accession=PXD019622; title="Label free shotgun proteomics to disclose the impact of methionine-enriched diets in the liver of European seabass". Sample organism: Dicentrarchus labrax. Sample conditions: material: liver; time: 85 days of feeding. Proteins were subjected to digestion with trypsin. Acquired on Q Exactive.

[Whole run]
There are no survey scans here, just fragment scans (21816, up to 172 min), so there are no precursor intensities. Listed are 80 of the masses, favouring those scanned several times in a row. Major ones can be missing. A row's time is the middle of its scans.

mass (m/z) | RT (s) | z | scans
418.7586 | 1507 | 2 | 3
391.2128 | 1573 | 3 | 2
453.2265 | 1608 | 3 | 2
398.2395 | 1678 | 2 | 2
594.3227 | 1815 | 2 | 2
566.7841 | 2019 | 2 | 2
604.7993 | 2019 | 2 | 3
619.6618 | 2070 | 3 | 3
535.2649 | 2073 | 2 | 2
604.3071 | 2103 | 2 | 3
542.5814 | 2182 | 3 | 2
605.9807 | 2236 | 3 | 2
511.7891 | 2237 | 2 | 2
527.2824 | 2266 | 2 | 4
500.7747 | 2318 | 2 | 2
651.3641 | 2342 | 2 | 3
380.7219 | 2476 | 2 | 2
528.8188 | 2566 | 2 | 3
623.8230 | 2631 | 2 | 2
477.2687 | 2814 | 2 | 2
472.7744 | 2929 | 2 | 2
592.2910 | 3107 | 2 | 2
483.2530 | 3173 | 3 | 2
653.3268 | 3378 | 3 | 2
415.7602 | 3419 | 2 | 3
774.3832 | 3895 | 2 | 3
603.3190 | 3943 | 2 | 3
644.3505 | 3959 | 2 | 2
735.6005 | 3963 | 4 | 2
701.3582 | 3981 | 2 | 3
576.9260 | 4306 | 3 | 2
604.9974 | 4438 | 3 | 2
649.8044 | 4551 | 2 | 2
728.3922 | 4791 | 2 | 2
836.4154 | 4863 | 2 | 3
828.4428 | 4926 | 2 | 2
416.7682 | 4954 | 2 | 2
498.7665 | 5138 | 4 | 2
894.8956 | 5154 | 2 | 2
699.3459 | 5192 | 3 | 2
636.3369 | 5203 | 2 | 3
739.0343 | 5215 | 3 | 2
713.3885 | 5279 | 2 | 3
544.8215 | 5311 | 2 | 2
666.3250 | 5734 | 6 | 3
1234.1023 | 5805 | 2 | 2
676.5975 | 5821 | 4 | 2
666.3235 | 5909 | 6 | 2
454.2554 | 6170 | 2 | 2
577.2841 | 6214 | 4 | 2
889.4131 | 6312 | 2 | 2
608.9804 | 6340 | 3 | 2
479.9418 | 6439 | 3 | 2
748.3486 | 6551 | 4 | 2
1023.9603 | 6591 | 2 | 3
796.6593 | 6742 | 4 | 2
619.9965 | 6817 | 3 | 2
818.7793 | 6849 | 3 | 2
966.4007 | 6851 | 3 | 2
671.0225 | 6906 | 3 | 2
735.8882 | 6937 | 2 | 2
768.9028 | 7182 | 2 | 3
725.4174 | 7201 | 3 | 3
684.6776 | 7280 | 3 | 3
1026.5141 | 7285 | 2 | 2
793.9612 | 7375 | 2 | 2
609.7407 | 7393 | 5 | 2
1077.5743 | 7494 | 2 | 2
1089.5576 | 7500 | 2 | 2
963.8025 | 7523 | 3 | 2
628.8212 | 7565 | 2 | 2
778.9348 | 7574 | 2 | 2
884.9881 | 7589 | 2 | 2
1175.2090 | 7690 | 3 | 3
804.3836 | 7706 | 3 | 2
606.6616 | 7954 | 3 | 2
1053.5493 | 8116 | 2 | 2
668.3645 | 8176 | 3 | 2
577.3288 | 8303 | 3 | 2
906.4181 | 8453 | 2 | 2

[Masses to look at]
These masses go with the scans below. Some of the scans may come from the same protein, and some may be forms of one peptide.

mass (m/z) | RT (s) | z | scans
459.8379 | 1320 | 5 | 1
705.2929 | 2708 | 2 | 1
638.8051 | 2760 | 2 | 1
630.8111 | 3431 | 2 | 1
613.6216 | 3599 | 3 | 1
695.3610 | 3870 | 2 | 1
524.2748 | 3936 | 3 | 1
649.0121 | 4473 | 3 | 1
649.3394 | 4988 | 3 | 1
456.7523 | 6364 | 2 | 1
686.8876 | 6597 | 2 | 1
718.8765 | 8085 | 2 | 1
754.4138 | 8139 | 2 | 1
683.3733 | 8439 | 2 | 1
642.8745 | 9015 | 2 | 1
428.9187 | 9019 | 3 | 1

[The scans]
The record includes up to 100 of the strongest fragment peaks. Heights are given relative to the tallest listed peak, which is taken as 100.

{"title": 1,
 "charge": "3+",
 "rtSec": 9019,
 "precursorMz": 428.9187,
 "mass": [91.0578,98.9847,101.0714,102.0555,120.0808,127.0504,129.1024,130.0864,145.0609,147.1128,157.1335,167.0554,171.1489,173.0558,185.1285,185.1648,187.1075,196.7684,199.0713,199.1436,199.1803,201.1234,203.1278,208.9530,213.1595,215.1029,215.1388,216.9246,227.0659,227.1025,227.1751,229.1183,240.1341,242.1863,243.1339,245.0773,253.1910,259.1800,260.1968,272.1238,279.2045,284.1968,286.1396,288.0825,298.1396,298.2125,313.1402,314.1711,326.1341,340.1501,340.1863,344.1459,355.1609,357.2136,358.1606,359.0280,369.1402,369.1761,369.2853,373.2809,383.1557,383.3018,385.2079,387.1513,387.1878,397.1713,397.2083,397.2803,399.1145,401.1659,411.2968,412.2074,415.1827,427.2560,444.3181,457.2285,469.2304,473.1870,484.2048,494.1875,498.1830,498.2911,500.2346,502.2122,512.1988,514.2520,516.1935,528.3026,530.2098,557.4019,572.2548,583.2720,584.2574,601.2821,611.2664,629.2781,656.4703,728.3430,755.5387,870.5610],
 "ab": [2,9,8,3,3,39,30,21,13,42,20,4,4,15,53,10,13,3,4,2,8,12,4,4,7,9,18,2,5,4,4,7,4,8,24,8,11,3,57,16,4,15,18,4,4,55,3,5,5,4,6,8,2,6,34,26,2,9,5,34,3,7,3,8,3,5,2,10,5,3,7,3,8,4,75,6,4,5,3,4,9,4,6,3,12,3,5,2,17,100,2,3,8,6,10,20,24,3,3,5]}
Explained peaks:
* 147.1128 = y1 +K
* 260.1968 = y2 +L
* 373.2809 = y3 +L
* 444.3181 = y4 +A
* 557.4019 = y5 +L
* 279.2045 = y5^2
* 656.4703 = y6 +V
* 755.5387 = y7 +V
* 870.5610 = y8 +D
* 173.0558 = b2 +GD
* 286.1396 = b3 +L
* 415.1827 = b4 +E
* 530.2098 = b5 +D
* 629.2781 = b6 +V
* 728.3430 = b7 +V
* 129.1024 = y1-18
* 130.0864 = y1-17
* 242.1863 = y2-18
* 397.1713 = b4-18
* 512.1988 = b5-18
* 611.2664 = b6-18
* 145.0609 = a2
* 387.1878 = a4
* 502.2122 = a5
* 601.2821 = a6
* 157.1335 = int LA-28
* 171.1489 = int VV-28
* 185.1285 = int LA
* 185.1648 = int VL-28
* 187.1075 = int DV-28
* 199.1436 = int VV
* 199.1803 = int LL-28
* 201.1234 = int DL-28
* 213.1595 = int VL
* 215.1029 = int DV
* 215.1388 = int LE-28
* 227.0659 = int ED-18
* 227.1751 = int LL
* 229.1183 = int DL
* 243.1339 = int LE
* 245.0773 = int ED
* 284.1968 = int VLA
* 298.2125 = int LAL
* 314.1711 = int DVV
* 326.1341 = int EDV-18
* 340.1501 = int DLE-18
* 344.1459 = int EDV
* 358.1606 = int DLE
* 397.2803 = int VLAL
* 411.2968 = int LALL
* 427.2560 = int DVVL
* 457.2285 = int LEDV
* 473.1870 = int DLED
* 102.0555 = E immonium
Top hit: GDLEDVVLALLK, almost certain, 99%

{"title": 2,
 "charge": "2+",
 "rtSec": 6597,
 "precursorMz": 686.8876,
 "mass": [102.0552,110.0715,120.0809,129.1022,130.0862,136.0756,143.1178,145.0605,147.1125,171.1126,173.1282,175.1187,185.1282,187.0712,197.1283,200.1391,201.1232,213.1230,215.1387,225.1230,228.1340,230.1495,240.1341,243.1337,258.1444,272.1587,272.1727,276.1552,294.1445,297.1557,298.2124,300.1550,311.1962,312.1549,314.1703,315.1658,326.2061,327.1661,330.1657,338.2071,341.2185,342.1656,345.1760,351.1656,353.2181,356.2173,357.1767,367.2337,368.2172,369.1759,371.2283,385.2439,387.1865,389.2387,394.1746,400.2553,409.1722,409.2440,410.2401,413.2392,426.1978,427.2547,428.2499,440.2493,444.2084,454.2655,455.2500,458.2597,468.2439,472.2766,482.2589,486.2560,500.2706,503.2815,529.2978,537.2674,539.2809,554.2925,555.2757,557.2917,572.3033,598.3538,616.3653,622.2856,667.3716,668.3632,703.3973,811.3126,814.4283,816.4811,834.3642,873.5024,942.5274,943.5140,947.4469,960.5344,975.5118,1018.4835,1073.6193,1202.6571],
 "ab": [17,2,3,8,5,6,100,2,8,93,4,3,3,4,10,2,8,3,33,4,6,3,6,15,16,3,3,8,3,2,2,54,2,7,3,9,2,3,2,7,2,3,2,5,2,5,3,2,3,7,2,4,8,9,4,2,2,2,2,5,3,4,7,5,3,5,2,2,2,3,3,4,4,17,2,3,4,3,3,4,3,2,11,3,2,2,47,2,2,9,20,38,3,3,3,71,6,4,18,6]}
Explained peaks:
* 147.1125 = y1 +K
* 276.1552 = y2 +E
* 389.2387 = y3 +L
* 503.2815 = y4 +N
* 616.3653 = y5 +L
* 703.3973 = y6 +S
* 816.4811 = y7 +I
* 873.5024 = y8 +G
* 960.5344 = y9 +S
* 1073.6193 = y10 +I
* 1202.6571 = y11 +E
* 171.1126 = b2 +GI
* 300.1550 = b3 +E
* 413.2392 = b4 +I
* 500.2706 = b5 +S
* 557.2917 = b6 +G
* 129.1022 = y1-18
* 130.0862 = y1-17
* 258.1444 = y2-18
* 371.2283 = y3-18
* 486.2560 = y4-17
* 598.3538 = y5-18
* 428.2499 = y8-18^2
* 942.5274 = y9-18
* 943.5140 = y9-17
* 482.2589 = b5-18
* 539.2809 = b6-18
* 143.1178 = a2
* 272.1587 = a3
* 385.2439 = a4
* 472.2766 = a5
* 529.2978 = a6
* 145.0605 = int SG
* 173.1282 = int IS-28
* 200.1391 = int LN-28
* 201.1232 = int IS
* 215.1387 = int IE-28
* 225.1230 = int IE-18
* 228.1340 = int LN
* 243.1337 = int IE
* 297.1557 = int SLN-18
* 312.1549 = int EIS-18
* 315.1658 = int SLN
* 330.1657 = int EIS
* 338.2071 = int IEI-18
* 341.2185 = int LNL
* 345.1760 = int SGIS
* 356.2173 = int IEI
* 357.1767 = int NLE
* 387.1865 = int EISG
* 102.0552 = E immonium
Top hit: GIEISGISLNLEK, almost certain, 99%

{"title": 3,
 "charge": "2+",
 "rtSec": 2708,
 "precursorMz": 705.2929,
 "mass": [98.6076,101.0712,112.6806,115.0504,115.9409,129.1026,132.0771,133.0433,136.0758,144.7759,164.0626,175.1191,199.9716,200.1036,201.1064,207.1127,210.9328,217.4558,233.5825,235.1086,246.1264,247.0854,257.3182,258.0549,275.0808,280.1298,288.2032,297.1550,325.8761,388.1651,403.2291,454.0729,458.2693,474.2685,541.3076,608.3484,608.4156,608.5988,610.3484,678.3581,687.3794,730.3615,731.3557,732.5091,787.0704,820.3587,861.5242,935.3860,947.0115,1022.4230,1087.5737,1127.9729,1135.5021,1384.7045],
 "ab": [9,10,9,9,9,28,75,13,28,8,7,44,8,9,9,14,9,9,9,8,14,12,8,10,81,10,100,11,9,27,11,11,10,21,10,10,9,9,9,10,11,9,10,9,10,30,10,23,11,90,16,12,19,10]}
Explained peaks:
* 175.1191 = y1 +R
* 288.2032 = y2 +L
* 403.2291 = y3 +D
* 474.2685 = y4 +A
* 820.3587 = y7 +DC(+57.02)A
* 935.3860 = y8 +D
* 1022.4230 = y9 +S
* 1135.5021 = y10 +L
* 275.0808 = b2 +NC(+57.02)
* 388.1651 = b3 +L
* 258.0549 = b2-17
* 247.0854 = a2
* 133.0433 = C(cam) immonium
Top hit: NC(+57.02)LSDDC(+57.02)AADLR, almost certain, 99%

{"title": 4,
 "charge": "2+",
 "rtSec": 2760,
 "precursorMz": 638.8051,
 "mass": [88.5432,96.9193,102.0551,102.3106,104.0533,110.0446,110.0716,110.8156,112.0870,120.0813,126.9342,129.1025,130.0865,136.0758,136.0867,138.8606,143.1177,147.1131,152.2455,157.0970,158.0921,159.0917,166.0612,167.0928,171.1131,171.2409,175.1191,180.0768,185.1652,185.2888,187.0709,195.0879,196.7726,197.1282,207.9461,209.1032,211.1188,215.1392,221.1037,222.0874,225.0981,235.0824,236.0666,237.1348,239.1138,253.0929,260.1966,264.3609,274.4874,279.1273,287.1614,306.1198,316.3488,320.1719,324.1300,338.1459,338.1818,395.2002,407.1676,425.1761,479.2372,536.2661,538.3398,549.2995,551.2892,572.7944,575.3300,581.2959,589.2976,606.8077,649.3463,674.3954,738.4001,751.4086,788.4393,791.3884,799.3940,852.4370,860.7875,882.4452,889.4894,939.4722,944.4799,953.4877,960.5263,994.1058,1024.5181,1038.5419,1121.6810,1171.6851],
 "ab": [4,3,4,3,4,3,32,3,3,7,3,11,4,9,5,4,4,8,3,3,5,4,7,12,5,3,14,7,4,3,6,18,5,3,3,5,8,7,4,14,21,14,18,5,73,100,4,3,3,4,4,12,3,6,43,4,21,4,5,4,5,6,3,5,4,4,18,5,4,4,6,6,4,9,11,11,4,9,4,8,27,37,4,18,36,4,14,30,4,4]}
Explained peaks:
* 175.1191 = y1 +R
* 320.1719 = y5^2
* 738.4001 = y6 +V
* 852.4370 = y7 +N
* 953.4877 = y8 +T
* 1024.5181 = y9 +A
* 581.2959 = y10^2 +H
* 253.0929 = b2 +DH
* 324.1300 = b3 +A
* 425.1761 = b4 +T
* 158.0921 = y1-17
* 575.3300 = y5-64
* 674.3954 = y6-64
* 788.4393 = y7-64
* 889.4894 = y8-64
* 960.5263 = y9-64
* 549.2995 = y10-64^2
* 235.0824 = b2-18
* 306.1198 = b3-18
* 407.1676 = b4-18
* 225.0981 = a2
* 606.8077 = prec-64^2
* 104.0533 = M immonium
* 110.0716 = H immonium
* 112.0870 = R-17 immonium
* 120.0813 = F immonium
Top hit: DHATNVGIM(+15.99)FR, highly likely, 90%
Likely co-fragmented peptide: THVGMSIQTFR, charge 2, m/z 638.83; its peaks: b2 239.1138, b3 338.1818, y4 551.2892, y6 751.4086, y7 882.4452, y8 939.4722, y9 1038.5419

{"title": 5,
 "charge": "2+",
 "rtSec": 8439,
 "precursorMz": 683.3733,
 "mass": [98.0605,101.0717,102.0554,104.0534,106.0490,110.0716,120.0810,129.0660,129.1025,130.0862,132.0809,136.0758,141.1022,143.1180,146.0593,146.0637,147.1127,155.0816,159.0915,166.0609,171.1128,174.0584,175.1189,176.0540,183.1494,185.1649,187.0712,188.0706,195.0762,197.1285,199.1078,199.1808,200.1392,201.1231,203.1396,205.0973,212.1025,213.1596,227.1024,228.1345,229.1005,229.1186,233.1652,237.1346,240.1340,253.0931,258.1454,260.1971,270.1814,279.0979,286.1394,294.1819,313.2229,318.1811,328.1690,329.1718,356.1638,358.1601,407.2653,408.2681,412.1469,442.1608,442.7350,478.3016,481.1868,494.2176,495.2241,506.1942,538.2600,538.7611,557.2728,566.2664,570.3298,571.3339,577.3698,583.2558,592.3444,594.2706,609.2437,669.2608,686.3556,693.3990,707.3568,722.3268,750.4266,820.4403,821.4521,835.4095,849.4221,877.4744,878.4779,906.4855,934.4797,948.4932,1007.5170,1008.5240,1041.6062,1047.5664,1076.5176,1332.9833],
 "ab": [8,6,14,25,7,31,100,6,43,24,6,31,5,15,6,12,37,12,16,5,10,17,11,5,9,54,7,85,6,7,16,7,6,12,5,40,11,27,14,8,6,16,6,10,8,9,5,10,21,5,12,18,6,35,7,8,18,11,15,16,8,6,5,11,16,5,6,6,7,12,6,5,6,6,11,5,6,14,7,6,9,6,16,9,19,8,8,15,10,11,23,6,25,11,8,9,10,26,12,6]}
Explained peaks: no ion series assigned
Top hit: unidentified

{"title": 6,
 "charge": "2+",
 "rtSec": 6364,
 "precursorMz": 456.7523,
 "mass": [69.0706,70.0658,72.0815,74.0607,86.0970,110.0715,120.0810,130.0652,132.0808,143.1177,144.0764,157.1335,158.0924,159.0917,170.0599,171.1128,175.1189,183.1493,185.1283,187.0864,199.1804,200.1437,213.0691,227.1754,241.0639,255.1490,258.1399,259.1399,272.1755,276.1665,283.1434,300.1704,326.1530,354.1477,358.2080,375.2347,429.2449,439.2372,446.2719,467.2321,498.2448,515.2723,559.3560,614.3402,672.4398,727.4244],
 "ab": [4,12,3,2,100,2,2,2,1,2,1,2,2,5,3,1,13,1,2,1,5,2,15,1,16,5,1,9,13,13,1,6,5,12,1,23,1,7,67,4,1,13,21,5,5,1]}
Explained peaks:
* 175.1189 = y1 +R
* 276.1665 = y2 +T
* 375.2347 = y3 +V
* 446.2719 = y4 +A
* 559.3560 = y5 +I
* 672.4398 = y6 +I
* 241.0639 = b2 +C(+39.99)P
* 354.1477 = b3 +I
* 467.2321 = b4 +I
* 158.0924 = y1-17
* 259.1399 = y2-17
* 358.2080 = y3-17
* 429.2449 = y4-17
* 213.0691 = a2
* 326.1530 = a3
* 439.2372 = a4
* 143.1177 = int AV-28
* 157.1335 = int IA-28
* 171.1128 = int AV
* 185.1283 = int IA
* 199.1804 = int II-28
* 227.1754 = int II
* 70.0658 = P immonium
* 72.0815 = V immonium
* 74.0607 = T immonium
* 86.0970 = L/I immonium
Top hit: C(+39.99)PIIAVTR, more likely than not, 75%

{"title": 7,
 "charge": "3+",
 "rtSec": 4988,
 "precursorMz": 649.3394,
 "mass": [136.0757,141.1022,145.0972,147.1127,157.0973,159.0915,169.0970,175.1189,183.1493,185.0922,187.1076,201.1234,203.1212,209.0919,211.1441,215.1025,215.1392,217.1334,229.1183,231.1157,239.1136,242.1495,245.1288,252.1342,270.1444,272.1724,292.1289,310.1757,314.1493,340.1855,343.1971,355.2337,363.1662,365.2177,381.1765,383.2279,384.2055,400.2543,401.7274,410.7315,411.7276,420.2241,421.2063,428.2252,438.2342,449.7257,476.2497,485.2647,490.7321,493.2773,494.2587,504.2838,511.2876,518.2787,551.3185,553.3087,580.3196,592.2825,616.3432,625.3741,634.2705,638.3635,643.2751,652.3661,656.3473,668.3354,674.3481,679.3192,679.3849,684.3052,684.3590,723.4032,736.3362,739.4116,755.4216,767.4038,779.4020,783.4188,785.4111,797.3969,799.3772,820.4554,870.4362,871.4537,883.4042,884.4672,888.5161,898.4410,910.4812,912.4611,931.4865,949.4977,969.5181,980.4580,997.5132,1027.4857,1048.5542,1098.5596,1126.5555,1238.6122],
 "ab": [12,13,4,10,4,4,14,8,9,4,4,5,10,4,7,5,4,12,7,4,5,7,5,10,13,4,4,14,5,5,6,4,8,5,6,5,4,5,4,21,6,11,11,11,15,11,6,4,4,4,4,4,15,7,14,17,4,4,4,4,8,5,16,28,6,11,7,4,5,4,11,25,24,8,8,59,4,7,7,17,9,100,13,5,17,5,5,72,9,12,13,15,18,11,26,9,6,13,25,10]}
Explained peaks:
* 147.1127 = y1 +K
* 310.1757 = y2 +Y
* 438.2342 = y3 +Q
* 551.3185 = y4 +L
* 652.3661 = y5 +T
* 723.4032 = y6 +A
* 820.4554 = y7 +P
* 410.7315 = y7^2
* 949.4977 = y8 +E
* 215.1025 = b2 +VN(+0.98)
* 428.2252 = b4 +GR
* 638.3635 = b6 +PL
* 767.4038 = b7 +E
* 384.2055 = b7^2
* 898.4410 = b8 +M
* 449.7257 = b8^2
* 997.5132 = b9 +V
* 1126.5555 = b10 +E
* 420.2241 = y3-18
* 421.2063 = y3-17
* 401.7274 = y7-18^2
* 931.4865 = y8-18
* 187.1076 = a2
* 739.4116 = a7
* 969.5181 = a9
* 1098.5596 = a10
* 141.1022 = int PA-28
* 169.0970 = int PA
* 183.1493 = int PL-28
* 201.1234 = int VE-28
* 203.1212 = int MV-28
* 211.1441 = int PL
* 215.1392 = int TL
* 229.1183 = int VE
* 231.1157 = int MV
* 242.1495 = int LQ
* 252.1342 = int PAT-18
* 270.1444 = int PAT
* 292.1289 = int QY
* 340.1855 = int PLE
* 343.1971 = int TLQ
* 383.2279 = int PATL
* 511.2876 = int PATLQ
* 674.3481 = int PATLQY
* 136.0757 = Y immonium
Top hit: VN(+0.98)GRPLEMVEPATLQYK, highly likely, 95%

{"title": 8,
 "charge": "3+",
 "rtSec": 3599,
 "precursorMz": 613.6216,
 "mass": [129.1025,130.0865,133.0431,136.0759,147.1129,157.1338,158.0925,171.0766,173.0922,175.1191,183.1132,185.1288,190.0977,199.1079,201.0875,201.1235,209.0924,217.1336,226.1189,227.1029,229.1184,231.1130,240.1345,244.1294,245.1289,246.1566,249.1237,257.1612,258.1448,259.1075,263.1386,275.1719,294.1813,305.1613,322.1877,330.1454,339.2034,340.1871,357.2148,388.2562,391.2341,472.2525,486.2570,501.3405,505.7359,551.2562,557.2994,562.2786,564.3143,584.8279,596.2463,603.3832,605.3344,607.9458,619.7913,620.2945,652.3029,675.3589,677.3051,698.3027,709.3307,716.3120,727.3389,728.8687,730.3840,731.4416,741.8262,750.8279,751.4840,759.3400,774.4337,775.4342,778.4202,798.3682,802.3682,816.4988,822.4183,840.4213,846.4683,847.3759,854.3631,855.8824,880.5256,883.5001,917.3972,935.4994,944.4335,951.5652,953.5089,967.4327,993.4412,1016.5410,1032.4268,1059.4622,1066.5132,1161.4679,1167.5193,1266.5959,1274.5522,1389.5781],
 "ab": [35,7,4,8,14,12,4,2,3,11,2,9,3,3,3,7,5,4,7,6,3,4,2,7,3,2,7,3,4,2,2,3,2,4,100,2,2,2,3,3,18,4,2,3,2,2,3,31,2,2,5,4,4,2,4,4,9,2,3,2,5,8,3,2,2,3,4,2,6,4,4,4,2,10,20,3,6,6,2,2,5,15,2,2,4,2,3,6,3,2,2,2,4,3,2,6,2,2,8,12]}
Explained peaks:
* 175.1191 = y1 +R
* 322.1877 = y2 +F
* 551.2562 = y5 +GGD
* 652.3029 = y6 +T
* 854.3631 = y8 +SD
* 505.7359 = y9^2 +R
* 562.2786 = y10^2 +I
* 619.7913 = y11^2 +D
* 677.3051 = y12^2 +D
* 741.8262 = y13^2 +E
* 798.3682 = y14^2 +L
* 855.8824 = y15^2 +D
* 244.1294 = b2 +KD
* 357.2148 = b3 +L
* 486.2570 = b4 +E
* 716.3120 = b6 +DD
* 759.3400 = b14^2
* 158.0925 = y1-17
* 305.1613 = y2-17
* 993.4412 = y9-17
* 847.3759 = y15-17^2
* 226.1189 = b2-18
* 227.1029 = b2-17
* 339.2034 = b3-18
* 340.1871 = b3-17
* 698.3027 = b6-18
* 750.8279 = b14-17^2
* 607.9458 = prec-17^3
* 201.1235 = int DL-28
* 229.1184 = int DL
* 472.2525 = int DIRS
* 620.2945 = y11^2 13C
Top hit: KDLEDDIRSDTGGDFR, almost certain, 99%

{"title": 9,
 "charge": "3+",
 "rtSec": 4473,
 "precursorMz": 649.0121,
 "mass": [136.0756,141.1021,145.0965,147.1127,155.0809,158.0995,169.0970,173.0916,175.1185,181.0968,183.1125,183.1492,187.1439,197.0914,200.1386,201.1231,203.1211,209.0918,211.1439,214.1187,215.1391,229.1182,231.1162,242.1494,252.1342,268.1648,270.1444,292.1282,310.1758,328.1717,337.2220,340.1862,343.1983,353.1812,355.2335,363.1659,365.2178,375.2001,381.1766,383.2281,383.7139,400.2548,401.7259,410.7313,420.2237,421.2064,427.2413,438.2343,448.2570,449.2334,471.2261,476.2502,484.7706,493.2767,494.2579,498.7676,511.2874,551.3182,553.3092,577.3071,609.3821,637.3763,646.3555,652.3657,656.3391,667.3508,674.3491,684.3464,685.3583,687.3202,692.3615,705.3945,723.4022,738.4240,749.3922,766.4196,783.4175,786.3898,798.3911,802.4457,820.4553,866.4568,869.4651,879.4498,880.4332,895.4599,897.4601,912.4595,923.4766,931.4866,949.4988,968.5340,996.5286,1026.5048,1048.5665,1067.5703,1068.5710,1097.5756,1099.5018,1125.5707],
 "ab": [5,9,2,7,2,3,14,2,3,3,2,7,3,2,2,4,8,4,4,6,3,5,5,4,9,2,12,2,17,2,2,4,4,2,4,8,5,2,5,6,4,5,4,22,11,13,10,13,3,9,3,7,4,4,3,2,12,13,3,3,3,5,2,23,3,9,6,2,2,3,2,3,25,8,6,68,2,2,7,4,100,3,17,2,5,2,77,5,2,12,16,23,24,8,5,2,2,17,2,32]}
Compared with scan 7, this peptide measures about 0.98 Da lighter. The peaks in common include that scan's y2, y3, y4, y5, y6, y7, y7^2 and y8. Moved by the same mass, divided by the ion's charge: scan 7's b2 to 214.1187, b4 to 427.2413, b6 to 637.3763, b7 to 766.4196, b7^2 to 383.7139.
Explained peaks:
* 147.1127 = y1 +K
* 310.1758 = y2 +Y
* 438.2343 = y3 +Q
* 551.3182 = y4 +L
* 652.3657 = y5 +T
* 723.4022 = y6 +A
* 820.4553 = y7 +P
* 410.7313 = y7^2
* 949.4988 = y8 +E
* 1048.5665 = y9 +V
* 866.4568 = y15^2
* 923.4766 = y16^2 +N
* 214.1187 = b2 +VN
* 427.2413 = b4 +GR
* 637.3763 = b6 +PL
* 766.4196 = b7 +E
* 383.7139 = b7^2
* 897.4601 = b8 +M
* 449.2334 = b8^2
* 996.5286 = b9 +V
* 498.7676 = b9^2
* 1125.5707 = b10 +E
* 420.2237 = y3-18
* 421.2064 = y3-17
* 705.3945 = y6-18
* 802.4457 = y7-18
* 401.7259 = y7-18^2
* 931.4866 = y8-18
* 197.0914 = b2-17
* 749.3922 = b7-17
* 375.2001 = b7-17^2
* 879.4498 = b8-18
* 880.4332 = b8-17
* 609.3821 = a6
* 738.4240 = a7
* 869.4651 = a8
* 968.5340 = a9
* 1097.5756 = a10
* 141.1021 = int PA-28
* 145.0965 = int AT-28
* 155.0809 = int AT-18
* 169.0970 = int PA
* 173.0916 = int AT
* 183.1492 = int PL-28
* 187.1439 = int TL-28
* 201.1231 = int VE-28
* 203.1211 = int MV-28
* 211.1439 = int PL
* 215.1391 = int TL
* 229.1182 = int VE
* 231.1162 = int MV
* 242.1494 = int LQ
* 252.1342 = int PAT-18
* 270.1444 = int PAT
* 292.1282 = int QY
* 328.1717 = int NGR
* 340.1862 = int PLE
* 343.1983 = int TLQ
* 383.2281 = int PATL
* 471.2261 = int PLEM
* 511.2874 = int PATLQ
* 674.3491 = int PATLQY
* 136.0756 = Y immonium
Top hit: VNGRPLEMVEPATLQYK, almost certain, 99%

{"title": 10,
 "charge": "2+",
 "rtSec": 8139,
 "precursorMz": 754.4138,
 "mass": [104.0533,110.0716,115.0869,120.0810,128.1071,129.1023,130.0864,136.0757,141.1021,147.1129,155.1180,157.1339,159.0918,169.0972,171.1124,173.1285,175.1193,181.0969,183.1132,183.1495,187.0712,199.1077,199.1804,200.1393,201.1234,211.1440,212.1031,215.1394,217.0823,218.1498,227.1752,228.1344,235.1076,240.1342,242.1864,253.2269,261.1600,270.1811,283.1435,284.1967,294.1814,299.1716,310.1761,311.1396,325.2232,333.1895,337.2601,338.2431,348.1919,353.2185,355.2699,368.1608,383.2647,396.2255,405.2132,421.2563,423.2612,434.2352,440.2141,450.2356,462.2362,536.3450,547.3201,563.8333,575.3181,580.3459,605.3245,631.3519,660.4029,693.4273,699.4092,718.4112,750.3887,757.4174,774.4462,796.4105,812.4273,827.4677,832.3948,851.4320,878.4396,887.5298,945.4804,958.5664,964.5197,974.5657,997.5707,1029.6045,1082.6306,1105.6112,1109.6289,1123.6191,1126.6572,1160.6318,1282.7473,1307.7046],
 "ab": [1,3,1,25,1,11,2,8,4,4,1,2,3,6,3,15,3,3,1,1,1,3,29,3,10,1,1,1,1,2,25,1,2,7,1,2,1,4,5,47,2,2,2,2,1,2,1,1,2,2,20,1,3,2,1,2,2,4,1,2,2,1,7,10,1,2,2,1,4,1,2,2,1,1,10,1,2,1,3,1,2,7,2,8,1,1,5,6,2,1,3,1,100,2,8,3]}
Explained peaks:
* 147.1129 = y1 +K
* 310.1761 = y2 +Y
* 423.2612 = y3 +L
* 536.3450 = y4 +I
* 699.4092 = y5 +Y
* 827.4677 = y6 +Q
* 997.5707 = y8 +GL
* 1160.6318 = y9 +Y
* 1307.7046 = y10 +F
* 201.1234 = b2 +TV
* 348.1919 = b3 +F
* 129.1023 = y1-18
* 130.0864 = y1-17
* 183.1132 = b2-18
* 173.1285 = a2
* 120.0810 = F immonium
* 136.0757 = Y immonium
Top hit: TVFYGLQYILYK, almost certain, 99%
Likely co-fragmented peptide: LIGVPAALNLITTGR, charge 2, m/z 754.96; its peaks: y1 175.1193, b2 227.1752, b3 284.1967, y3 333.1895, b4 383.2647, y4 434.2352, y5 547.3201, y6 660.4029, y7 774.4462, y8 887.5298, y9 958.5664, y10 1029.6045, y11 1126.6572, y13 1282.7473

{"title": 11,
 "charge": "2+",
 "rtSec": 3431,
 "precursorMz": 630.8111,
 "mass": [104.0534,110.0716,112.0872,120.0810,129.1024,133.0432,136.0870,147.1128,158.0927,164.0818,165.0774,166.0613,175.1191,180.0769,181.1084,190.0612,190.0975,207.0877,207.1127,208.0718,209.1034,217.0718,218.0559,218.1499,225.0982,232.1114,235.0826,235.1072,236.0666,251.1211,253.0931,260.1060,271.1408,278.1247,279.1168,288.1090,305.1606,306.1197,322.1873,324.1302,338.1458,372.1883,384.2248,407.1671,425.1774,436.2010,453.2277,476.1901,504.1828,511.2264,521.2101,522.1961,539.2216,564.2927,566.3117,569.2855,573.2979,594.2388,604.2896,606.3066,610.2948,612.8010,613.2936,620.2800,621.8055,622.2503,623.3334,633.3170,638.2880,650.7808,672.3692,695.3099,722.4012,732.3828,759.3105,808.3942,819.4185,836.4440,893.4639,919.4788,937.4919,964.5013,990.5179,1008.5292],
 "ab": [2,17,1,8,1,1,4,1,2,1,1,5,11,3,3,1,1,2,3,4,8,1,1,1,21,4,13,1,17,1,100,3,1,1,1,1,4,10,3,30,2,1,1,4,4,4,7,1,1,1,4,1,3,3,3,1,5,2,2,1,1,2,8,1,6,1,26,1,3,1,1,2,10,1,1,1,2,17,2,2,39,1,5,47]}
Against scan 4, this peptide measures about 15.99 Da lighter. Shared peaks include scan 4's b2, b3, b4 and y1. Shifted by that mass, divided by the ion's charge: scan 4's y6 to 722.4012, y7 to 836.4440, y8 to 937.4919, y9 to 1008.5292, y10^2 to 573.2979.
Explained peaks:
* 175.1191 = y1 +R
* 322.1873 = y2 +F
* 453.2277 = y3 +M
* 566.3117 = y4 +I
* 623.3334 = y5 +G
* 722.4012 = y6 +V
* 836.4440 = y7 +N
* 937.4919 = y8 +T
* 1008.5292 = y9 +A
* 573.2979 = y10^2 +H
* 253.0931 = b2 +DH
* 324.1302 = b3 +A
* 425.1774 = b4 +T
* 539.2216 = b5 +N
* 638.2880 = b6 +V
* 695.3099 = b7 +G
* 808.3942 = b8 +I
* 158.0927 = y1-17
* 305.1606 = y2-17
* 436.2010 = y3-17
* 606.3066 = y5-17
* 819.4185 = y7-17
* 919.4788 = y8-18
* 990.5179 = y9-18
* 564.2927 = y10-18^2
* 235.0826 = b2-18
* 306.1197 = b3-18
* 407.1671 = b4-18
* 521.2101 = b5-18
* 522.1961 = b5-17
* 620.2800 = b6-18
* 225.0982 = a2
* 511.2264 = a5
* 610.2948 = a6
* 621.8055 = prec-18^2
* 181.1084 = int HA-28
* 209.1034 = int HA
* 251.1211 = int MF-28
* 271.1408 = int NVG
* 279.1168 = int MF
* 372.1883 = int TNVG
* 384.2248 = int NVGI
* 104.0534 = M immonium
* 110.0716 = H immonium
* 112.0872 = R-17 immonium
* 120.0810 = F immonium
Top hit: DHATNVGIMFR, almost certain, 99%

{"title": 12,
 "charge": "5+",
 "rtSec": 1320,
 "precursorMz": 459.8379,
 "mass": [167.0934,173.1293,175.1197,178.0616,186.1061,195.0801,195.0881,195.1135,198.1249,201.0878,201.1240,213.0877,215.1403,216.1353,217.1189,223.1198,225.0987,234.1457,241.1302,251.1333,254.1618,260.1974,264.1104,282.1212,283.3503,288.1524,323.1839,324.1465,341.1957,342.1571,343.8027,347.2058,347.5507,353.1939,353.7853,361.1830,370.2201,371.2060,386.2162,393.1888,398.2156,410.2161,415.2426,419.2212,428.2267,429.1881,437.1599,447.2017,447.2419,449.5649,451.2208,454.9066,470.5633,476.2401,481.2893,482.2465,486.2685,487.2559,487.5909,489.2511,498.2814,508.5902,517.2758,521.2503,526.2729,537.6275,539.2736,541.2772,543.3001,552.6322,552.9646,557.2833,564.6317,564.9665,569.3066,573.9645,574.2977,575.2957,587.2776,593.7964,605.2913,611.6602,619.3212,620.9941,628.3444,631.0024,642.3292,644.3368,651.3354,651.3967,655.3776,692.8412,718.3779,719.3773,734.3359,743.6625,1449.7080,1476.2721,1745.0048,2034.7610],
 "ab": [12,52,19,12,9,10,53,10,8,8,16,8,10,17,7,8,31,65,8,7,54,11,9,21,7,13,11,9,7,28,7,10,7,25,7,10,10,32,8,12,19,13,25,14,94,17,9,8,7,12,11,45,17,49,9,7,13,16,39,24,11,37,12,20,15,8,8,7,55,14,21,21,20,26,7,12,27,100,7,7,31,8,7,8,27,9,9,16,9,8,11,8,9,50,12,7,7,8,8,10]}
Explained peaks:
* 234.1457 = y2 +SK
* 371.2060 = y3 +H
* 186.1061 = y3^2
* 428.2267 = y4 +G
* 575.2957 = y5 +F
* 288.1524 = y5^2
* 386.2162 = y7^2 +PV
* 254.1618 = b2 +RP
* 341.1957 = b3 +S
* 398.2156 = b4 +G
* 526.2729 = b5 +Q
* 521.2503 = b9^2
* 476.2401 = b12^3 +QTR
* 508.5902 = b13^3 +P
* 573.9645 = b15^3 +PV
* 216.1353 = y2-18
* 217.1189 = y2-17
* 353.1939 = y3-18
* 410.2161 = y4-18
* 557.2833 = y5-18
* 323.1839 = b3-18
* 370.2201 = a4
* 498.2814 = a5
* 574.2977 = prec^4
* 264.1104 = int GHS-18
* 282.1212 = int GHS
* 342.1571 = int FGH
* 429.1881 = int FGHS
Top hit: RPSGQM(+15.99)RPDQTRPPVFGHSK as its M+1 isotope, almost certain, 98%

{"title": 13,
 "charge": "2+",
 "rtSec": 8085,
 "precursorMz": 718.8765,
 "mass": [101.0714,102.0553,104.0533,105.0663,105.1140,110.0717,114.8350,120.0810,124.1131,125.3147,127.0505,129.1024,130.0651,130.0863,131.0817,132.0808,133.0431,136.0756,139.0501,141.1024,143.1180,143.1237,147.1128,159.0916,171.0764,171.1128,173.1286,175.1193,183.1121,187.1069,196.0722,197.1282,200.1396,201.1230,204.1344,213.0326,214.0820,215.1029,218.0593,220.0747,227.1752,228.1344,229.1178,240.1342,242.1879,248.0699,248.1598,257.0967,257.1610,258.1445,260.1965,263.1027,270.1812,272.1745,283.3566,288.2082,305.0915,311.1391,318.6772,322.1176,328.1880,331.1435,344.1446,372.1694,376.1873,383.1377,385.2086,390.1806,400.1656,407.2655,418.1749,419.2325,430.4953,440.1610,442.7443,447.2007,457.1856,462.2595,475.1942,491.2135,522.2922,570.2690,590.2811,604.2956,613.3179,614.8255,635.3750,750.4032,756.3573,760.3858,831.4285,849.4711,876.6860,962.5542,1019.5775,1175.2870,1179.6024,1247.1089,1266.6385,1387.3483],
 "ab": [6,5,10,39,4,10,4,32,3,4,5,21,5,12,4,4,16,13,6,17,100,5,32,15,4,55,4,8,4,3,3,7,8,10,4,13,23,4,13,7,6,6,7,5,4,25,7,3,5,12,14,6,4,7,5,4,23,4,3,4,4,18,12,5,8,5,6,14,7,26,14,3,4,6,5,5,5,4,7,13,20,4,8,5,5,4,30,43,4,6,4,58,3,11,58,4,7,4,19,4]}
Explained peaks:
* 147.1128 = y1 +K
* 260.1965 = y2 +L
* 407.2655 = y3 +F
* 522.2922 = y4 +D
* 635.3750 = y5 +L
* 750.4032 = y6 +D
* 849.4711 = y7 +V
* 962.5542 = y8 +L
* 1019.5775 = y9 +G
* 1179.6024 = y10 +C(+57.02)
* 1266.6385 = y11 +S
* 171.1128 = b2 +GI
* 258.1445 = b3 +S
* 418.1749 = b4 +C(+57.02)
* 475.1942 = b5 +G
* 129.1024 = y1-18
* 130.0863 = y1-17
* 242.1879 = y2-18
* 240.1342 = b3-18
* 400.1656 = b4-18
* 457.1856 = b5-18
* 570.2690 = b6-18
* 143.1180 = a2
* 390.1806 = a4
* 447.2007 = a5
* 173.1286 = int IS-28
* 183.1121 = int IS-18
* 187.1069 = int VD-28
* 201.1230 = int IS
* 215.1029 = int VD
* 218.0593 = int C(+57.02)G
* 220.0747 = int SC(+57.02)-28
* 229.1178 = int DL
* 248.0699 = int SC(+57.02)
* 263.1027 = int DF
* 270.1812 = int GLV
* 305.0915 = int SC(+57.02)G
* 328.1880 = int LVD
* 331.1435 = int C(+57.02)GL
* 344.1446 = int DLD
* 376.1873 = int LDF
* 385.2086 = int GLVD
* 491.2135 = int DLDF
* 120.0810 = F immonium
* 133.0431 = C(cam) immonium
Top hit: GISC(+57.02)GLVDLDFLK, almost certain, 99%

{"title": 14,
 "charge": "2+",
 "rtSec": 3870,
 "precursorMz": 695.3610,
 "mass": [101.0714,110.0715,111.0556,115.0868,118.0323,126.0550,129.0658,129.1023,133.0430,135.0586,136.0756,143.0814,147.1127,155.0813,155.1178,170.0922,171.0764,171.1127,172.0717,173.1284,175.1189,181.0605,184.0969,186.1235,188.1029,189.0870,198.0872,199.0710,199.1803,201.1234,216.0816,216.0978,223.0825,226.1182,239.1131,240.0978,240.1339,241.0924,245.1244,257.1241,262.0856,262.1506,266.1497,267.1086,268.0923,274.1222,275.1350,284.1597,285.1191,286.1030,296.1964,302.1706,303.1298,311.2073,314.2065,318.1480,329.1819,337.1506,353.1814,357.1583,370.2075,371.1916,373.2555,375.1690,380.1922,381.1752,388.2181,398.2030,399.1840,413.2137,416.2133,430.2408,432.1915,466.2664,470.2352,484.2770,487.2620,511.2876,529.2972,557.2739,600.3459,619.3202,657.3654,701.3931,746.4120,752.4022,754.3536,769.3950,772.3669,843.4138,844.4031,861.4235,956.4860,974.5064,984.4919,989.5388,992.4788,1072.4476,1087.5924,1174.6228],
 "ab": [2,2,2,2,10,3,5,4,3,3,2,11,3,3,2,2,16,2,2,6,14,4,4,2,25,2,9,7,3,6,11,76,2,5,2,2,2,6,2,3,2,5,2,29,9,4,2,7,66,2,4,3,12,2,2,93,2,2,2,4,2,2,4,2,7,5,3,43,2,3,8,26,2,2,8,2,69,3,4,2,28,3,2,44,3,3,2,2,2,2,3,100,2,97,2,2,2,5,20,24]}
Explained peaks:
* 175.1189 = y1 +R
* 262.1506 = y2 +S
* 430.2408 = y4 +PA
* 487.2620 = y5 +G
* 600.3459 = y6 +I
* 701.3931 = y7 +T
* 861.4235 = y8 +C(+57.02)
* 974.5064 = y9 +I
* 1087.5924 = y10 +I
* 1174.6228 = y11 +S
* 216.0978 = b2 +NT
* 303.1298 = b3 +S
* 416.2133 = b4 +I
* 529.2972 = b5 +I
* 245.1244 = y2-17
* 413.2137 = y4-17
* 470.2352 = y5-17
* 843.4138 = y8-18
* 844.4031 = y8-17
* 198.0872 = b2-18
* 199.0710 = b2-17
* 285.1191 = b3-18
* 286.1030 = b3-17
* 398.2030 = b4-18
* 399.1840 = b4-17
* 511.2876 = b5-18
* 772.3669 = b7-18
* 188.1029 = a2
* 275.1350 = a3
* 388.2181 = a4
* 155.0813 = int GP
* 171.0764 = int TS-18
* 171.1127 = int IG
* 173.1284 = int SI-28
* 189.0870 = int TS
* 201.1234 = int SI
* 226.1182 = int GPA
* 262.0856 = int C(+57.02)T
* 274.1222 = int IC(+57.02)
* 284.1597 = int TSI-18
* 296.1964 = int SII-18
* 302.1706 = int TSI
* 314.2065 = int SII
* 357.1583 = int IC(+57.02)T-18
* 375.1690 = int IC(+57.02)T
* 432.1915 = int C(+57.02)TIG
* 133.0430 = C(cam) immonium
Top hit: NTSIIC(+57.02)TIGPASR, almost certain, 99%

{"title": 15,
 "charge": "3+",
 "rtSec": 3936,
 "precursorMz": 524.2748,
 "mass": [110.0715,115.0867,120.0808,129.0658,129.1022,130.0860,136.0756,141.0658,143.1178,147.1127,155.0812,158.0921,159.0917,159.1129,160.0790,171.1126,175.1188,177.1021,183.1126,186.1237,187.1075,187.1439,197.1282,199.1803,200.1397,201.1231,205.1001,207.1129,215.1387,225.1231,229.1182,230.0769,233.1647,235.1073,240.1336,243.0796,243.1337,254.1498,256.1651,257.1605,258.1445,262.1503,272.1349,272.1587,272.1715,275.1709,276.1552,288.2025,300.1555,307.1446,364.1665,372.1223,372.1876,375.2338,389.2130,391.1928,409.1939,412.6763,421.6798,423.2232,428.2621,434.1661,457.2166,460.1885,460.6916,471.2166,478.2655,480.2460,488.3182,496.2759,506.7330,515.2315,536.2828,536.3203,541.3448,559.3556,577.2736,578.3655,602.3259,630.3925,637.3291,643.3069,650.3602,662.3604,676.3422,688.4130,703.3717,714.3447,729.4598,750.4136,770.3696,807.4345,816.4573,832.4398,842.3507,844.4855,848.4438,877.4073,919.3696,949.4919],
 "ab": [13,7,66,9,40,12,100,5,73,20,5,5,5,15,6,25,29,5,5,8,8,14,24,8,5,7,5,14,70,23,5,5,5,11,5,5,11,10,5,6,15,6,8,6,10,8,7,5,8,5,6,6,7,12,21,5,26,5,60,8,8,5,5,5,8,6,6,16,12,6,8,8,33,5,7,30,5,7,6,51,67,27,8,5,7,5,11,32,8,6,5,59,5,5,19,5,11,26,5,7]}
Explained peaks:
* 175.1188 = y1 +R
* 262.1503 = y2 +S
* 375.2338 = y3 +L
* 488.3182 = y4 +I
* 559.3556 = y5 +A
* 630.3925 = y6 +A
* 729.4598 = y7 +V
* 844.4855 = y8 +D
* 272.1349 = b2 +RD
* 409.1939 = b3 +H
* 205.1001 = b3^2
* 307.1446 = b5^2 +FG
* 364.1665 = b6^2 +N
* 842.3507 = b7 +D
* 421.6798 = b7^2
* 471.2166 = b8^2 +V
* 506.7330 = b9^2 +A
* 158.0921 = y1-17
* 541.3448 = y5-18
* 412.6763 = b7-18^2
* 256.1651 = int AAI
* 434.1661 = int FGND
* 110.0715 = H immonium
* 120.0808 = F immonium
Top hit: RDHFGNDVAAILSR, almost certain, 99%

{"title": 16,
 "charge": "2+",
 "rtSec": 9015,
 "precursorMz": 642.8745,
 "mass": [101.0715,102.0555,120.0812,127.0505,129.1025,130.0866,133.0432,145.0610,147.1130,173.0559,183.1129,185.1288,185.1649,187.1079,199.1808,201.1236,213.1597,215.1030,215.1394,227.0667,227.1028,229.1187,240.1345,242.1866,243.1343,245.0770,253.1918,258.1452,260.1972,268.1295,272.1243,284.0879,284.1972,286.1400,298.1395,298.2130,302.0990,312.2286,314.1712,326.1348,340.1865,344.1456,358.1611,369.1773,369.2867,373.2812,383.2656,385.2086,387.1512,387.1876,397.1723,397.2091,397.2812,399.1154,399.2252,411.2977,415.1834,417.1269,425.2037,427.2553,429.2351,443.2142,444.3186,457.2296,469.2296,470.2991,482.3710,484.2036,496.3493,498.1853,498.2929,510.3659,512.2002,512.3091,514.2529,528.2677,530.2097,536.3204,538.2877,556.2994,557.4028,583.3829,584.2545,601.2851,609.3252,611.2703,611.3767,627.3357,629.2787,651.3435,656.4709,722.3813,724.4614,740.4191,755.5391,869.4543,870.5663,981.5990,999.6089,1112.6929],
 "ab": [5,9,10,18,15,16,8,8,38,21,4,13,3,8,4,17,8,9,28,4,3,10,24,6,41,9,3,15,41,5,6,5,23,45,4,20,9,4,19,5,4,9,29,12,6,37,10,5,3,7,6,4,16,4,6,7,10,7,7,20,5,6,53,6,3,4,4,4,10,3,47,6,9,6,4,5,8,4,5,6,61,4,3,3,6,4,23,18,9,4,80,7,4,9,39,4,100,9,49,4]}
Same neutral mass as scan 1, at another charge and at about the same time. The peaks in common include scan 1's y1, y2, y3, y4, y5, y6, y7 and y8.
Explained peaks:
* 147.1130 = y1 +K
* 260.1972 = y2 +L
* 373.2812 = y3 +L
* 444.3186 = y4 +A
* 557.4028 = y5 +L
* 656.4709 = y6 +V
* 755.5391 = y7 +V
* 870.5663 = y8 +D
* 999.6089 = y9 +E
* 1112.6929 = y10 +L
* 173.0559 = b2 +GD
* 286.1400 = b3 +L
* 415.1834 = b4 +E
* 530.2097 = b5 +D
* 629.2787 = b6 +V
* 129.1025 = y1-18
* 130.0866 = y1-17
* 242.1866 = y2-18
* 981.5990 = y9-18
* 268.1295 = b3-18
* 397.1723 = b4-18
* 512.2002 = b5-18
* 611.2703 = b6-18
* 145.0610 = a2
* 258.1452 = a3
* 387.1876 = a4
* 601.2851 = a6
* 185.1288 = int LA
* 185.1649 = int VL-28
* 187.1079 = int DV-28
* 201.1236 = int DL-28
* 213.1597 = int VL
* 215.1030 = int DV
* 215.1394 = int LE-28
* 227.0667 = int ED-18
* 229.1187 = int DL
* 243.1343 = int LE
* 245.0770 = int ED
* 284.1972 = int VLA
* 298.2130 = int LAL
* 312.2286 = int VVL
* 314.1712 = int DVV
* 326.1348 = int EDV-18
* 344.1456 = int EDV
* 358.1611 = int DLE
* 383.2656 = int VVLA
* 397.2812 = int VLAL
* 411.2977 = int LALL
* 427.2553 = int DVVL
* 443.2142 = int EDVV
* 457.2296 = int LEDV
* 102.0555 = E immonium
Top hit: GDLEDVVLALLK, almost certain, 99%

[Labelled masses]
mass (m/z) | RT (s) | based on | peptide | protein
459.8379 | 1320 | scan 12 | RPSGQM(+15.99)RPDQTRPPVFGHSK as its M+1 isotope | fah
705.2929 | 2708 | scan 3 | NC(+57.02)LSDDC(+57.02)AADLR | itga9
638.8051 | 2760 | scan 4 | DHATNVGIM(+15.99)FR | fah
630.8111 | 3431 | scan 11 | DHATNVGIMFR | fah
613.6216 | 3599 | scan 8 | KDLEDDIRSDTGGDFR | anxa1a
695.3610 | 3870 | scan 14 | NTSIIC(+57.02)TIGPASR | pklr
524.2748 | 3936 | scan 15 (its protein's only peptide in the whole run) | RDHFGNDVAAILSR | wasf2 (rests on one peptide)
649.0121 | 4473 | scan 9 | VNGRPLEMVEPATLQYK | rps16
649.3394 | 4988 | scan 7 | VN(+0.98)GRPLEMVEPATLQYK | rps16
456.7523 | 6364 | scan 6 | C(+39.99)PIIAVTR (uncertain) | pklr, if the peptide is right
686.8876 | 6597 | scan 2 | GIEISGISLNLEK | dldh
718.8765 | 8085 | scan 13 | GISC(+57.02)GLVDLDFLK | itga9
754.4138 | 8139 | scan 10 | TVFYGLQYILYK | nampt1
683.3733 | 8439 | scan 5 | no label | -
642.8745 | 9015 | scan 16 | GDLEDVVLALLK | anxa1a
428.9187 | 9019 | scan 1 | GDLEDVVLALLK | anxa1a

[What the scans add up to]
- Scans 1, 8 and 16: 2 peptides of Annexin (anxa1a, A0A8C4DW00). These scans cover residues 101-112 and 161-176 of its 344 residues.
- Scans 3 and 13: 2 peptides of Integrin, alpha 9 (itga9, A0A8C4EHS4). These scans cover residues 620-631 and 693-705 of its 1031 residues.
- Scans 4, 11 and 12: 2 peptides of Fumarylacetoacetase (fah, A0A8C4E9U9). These scans cover residues 152-162 and 195-214 of its 438 residues.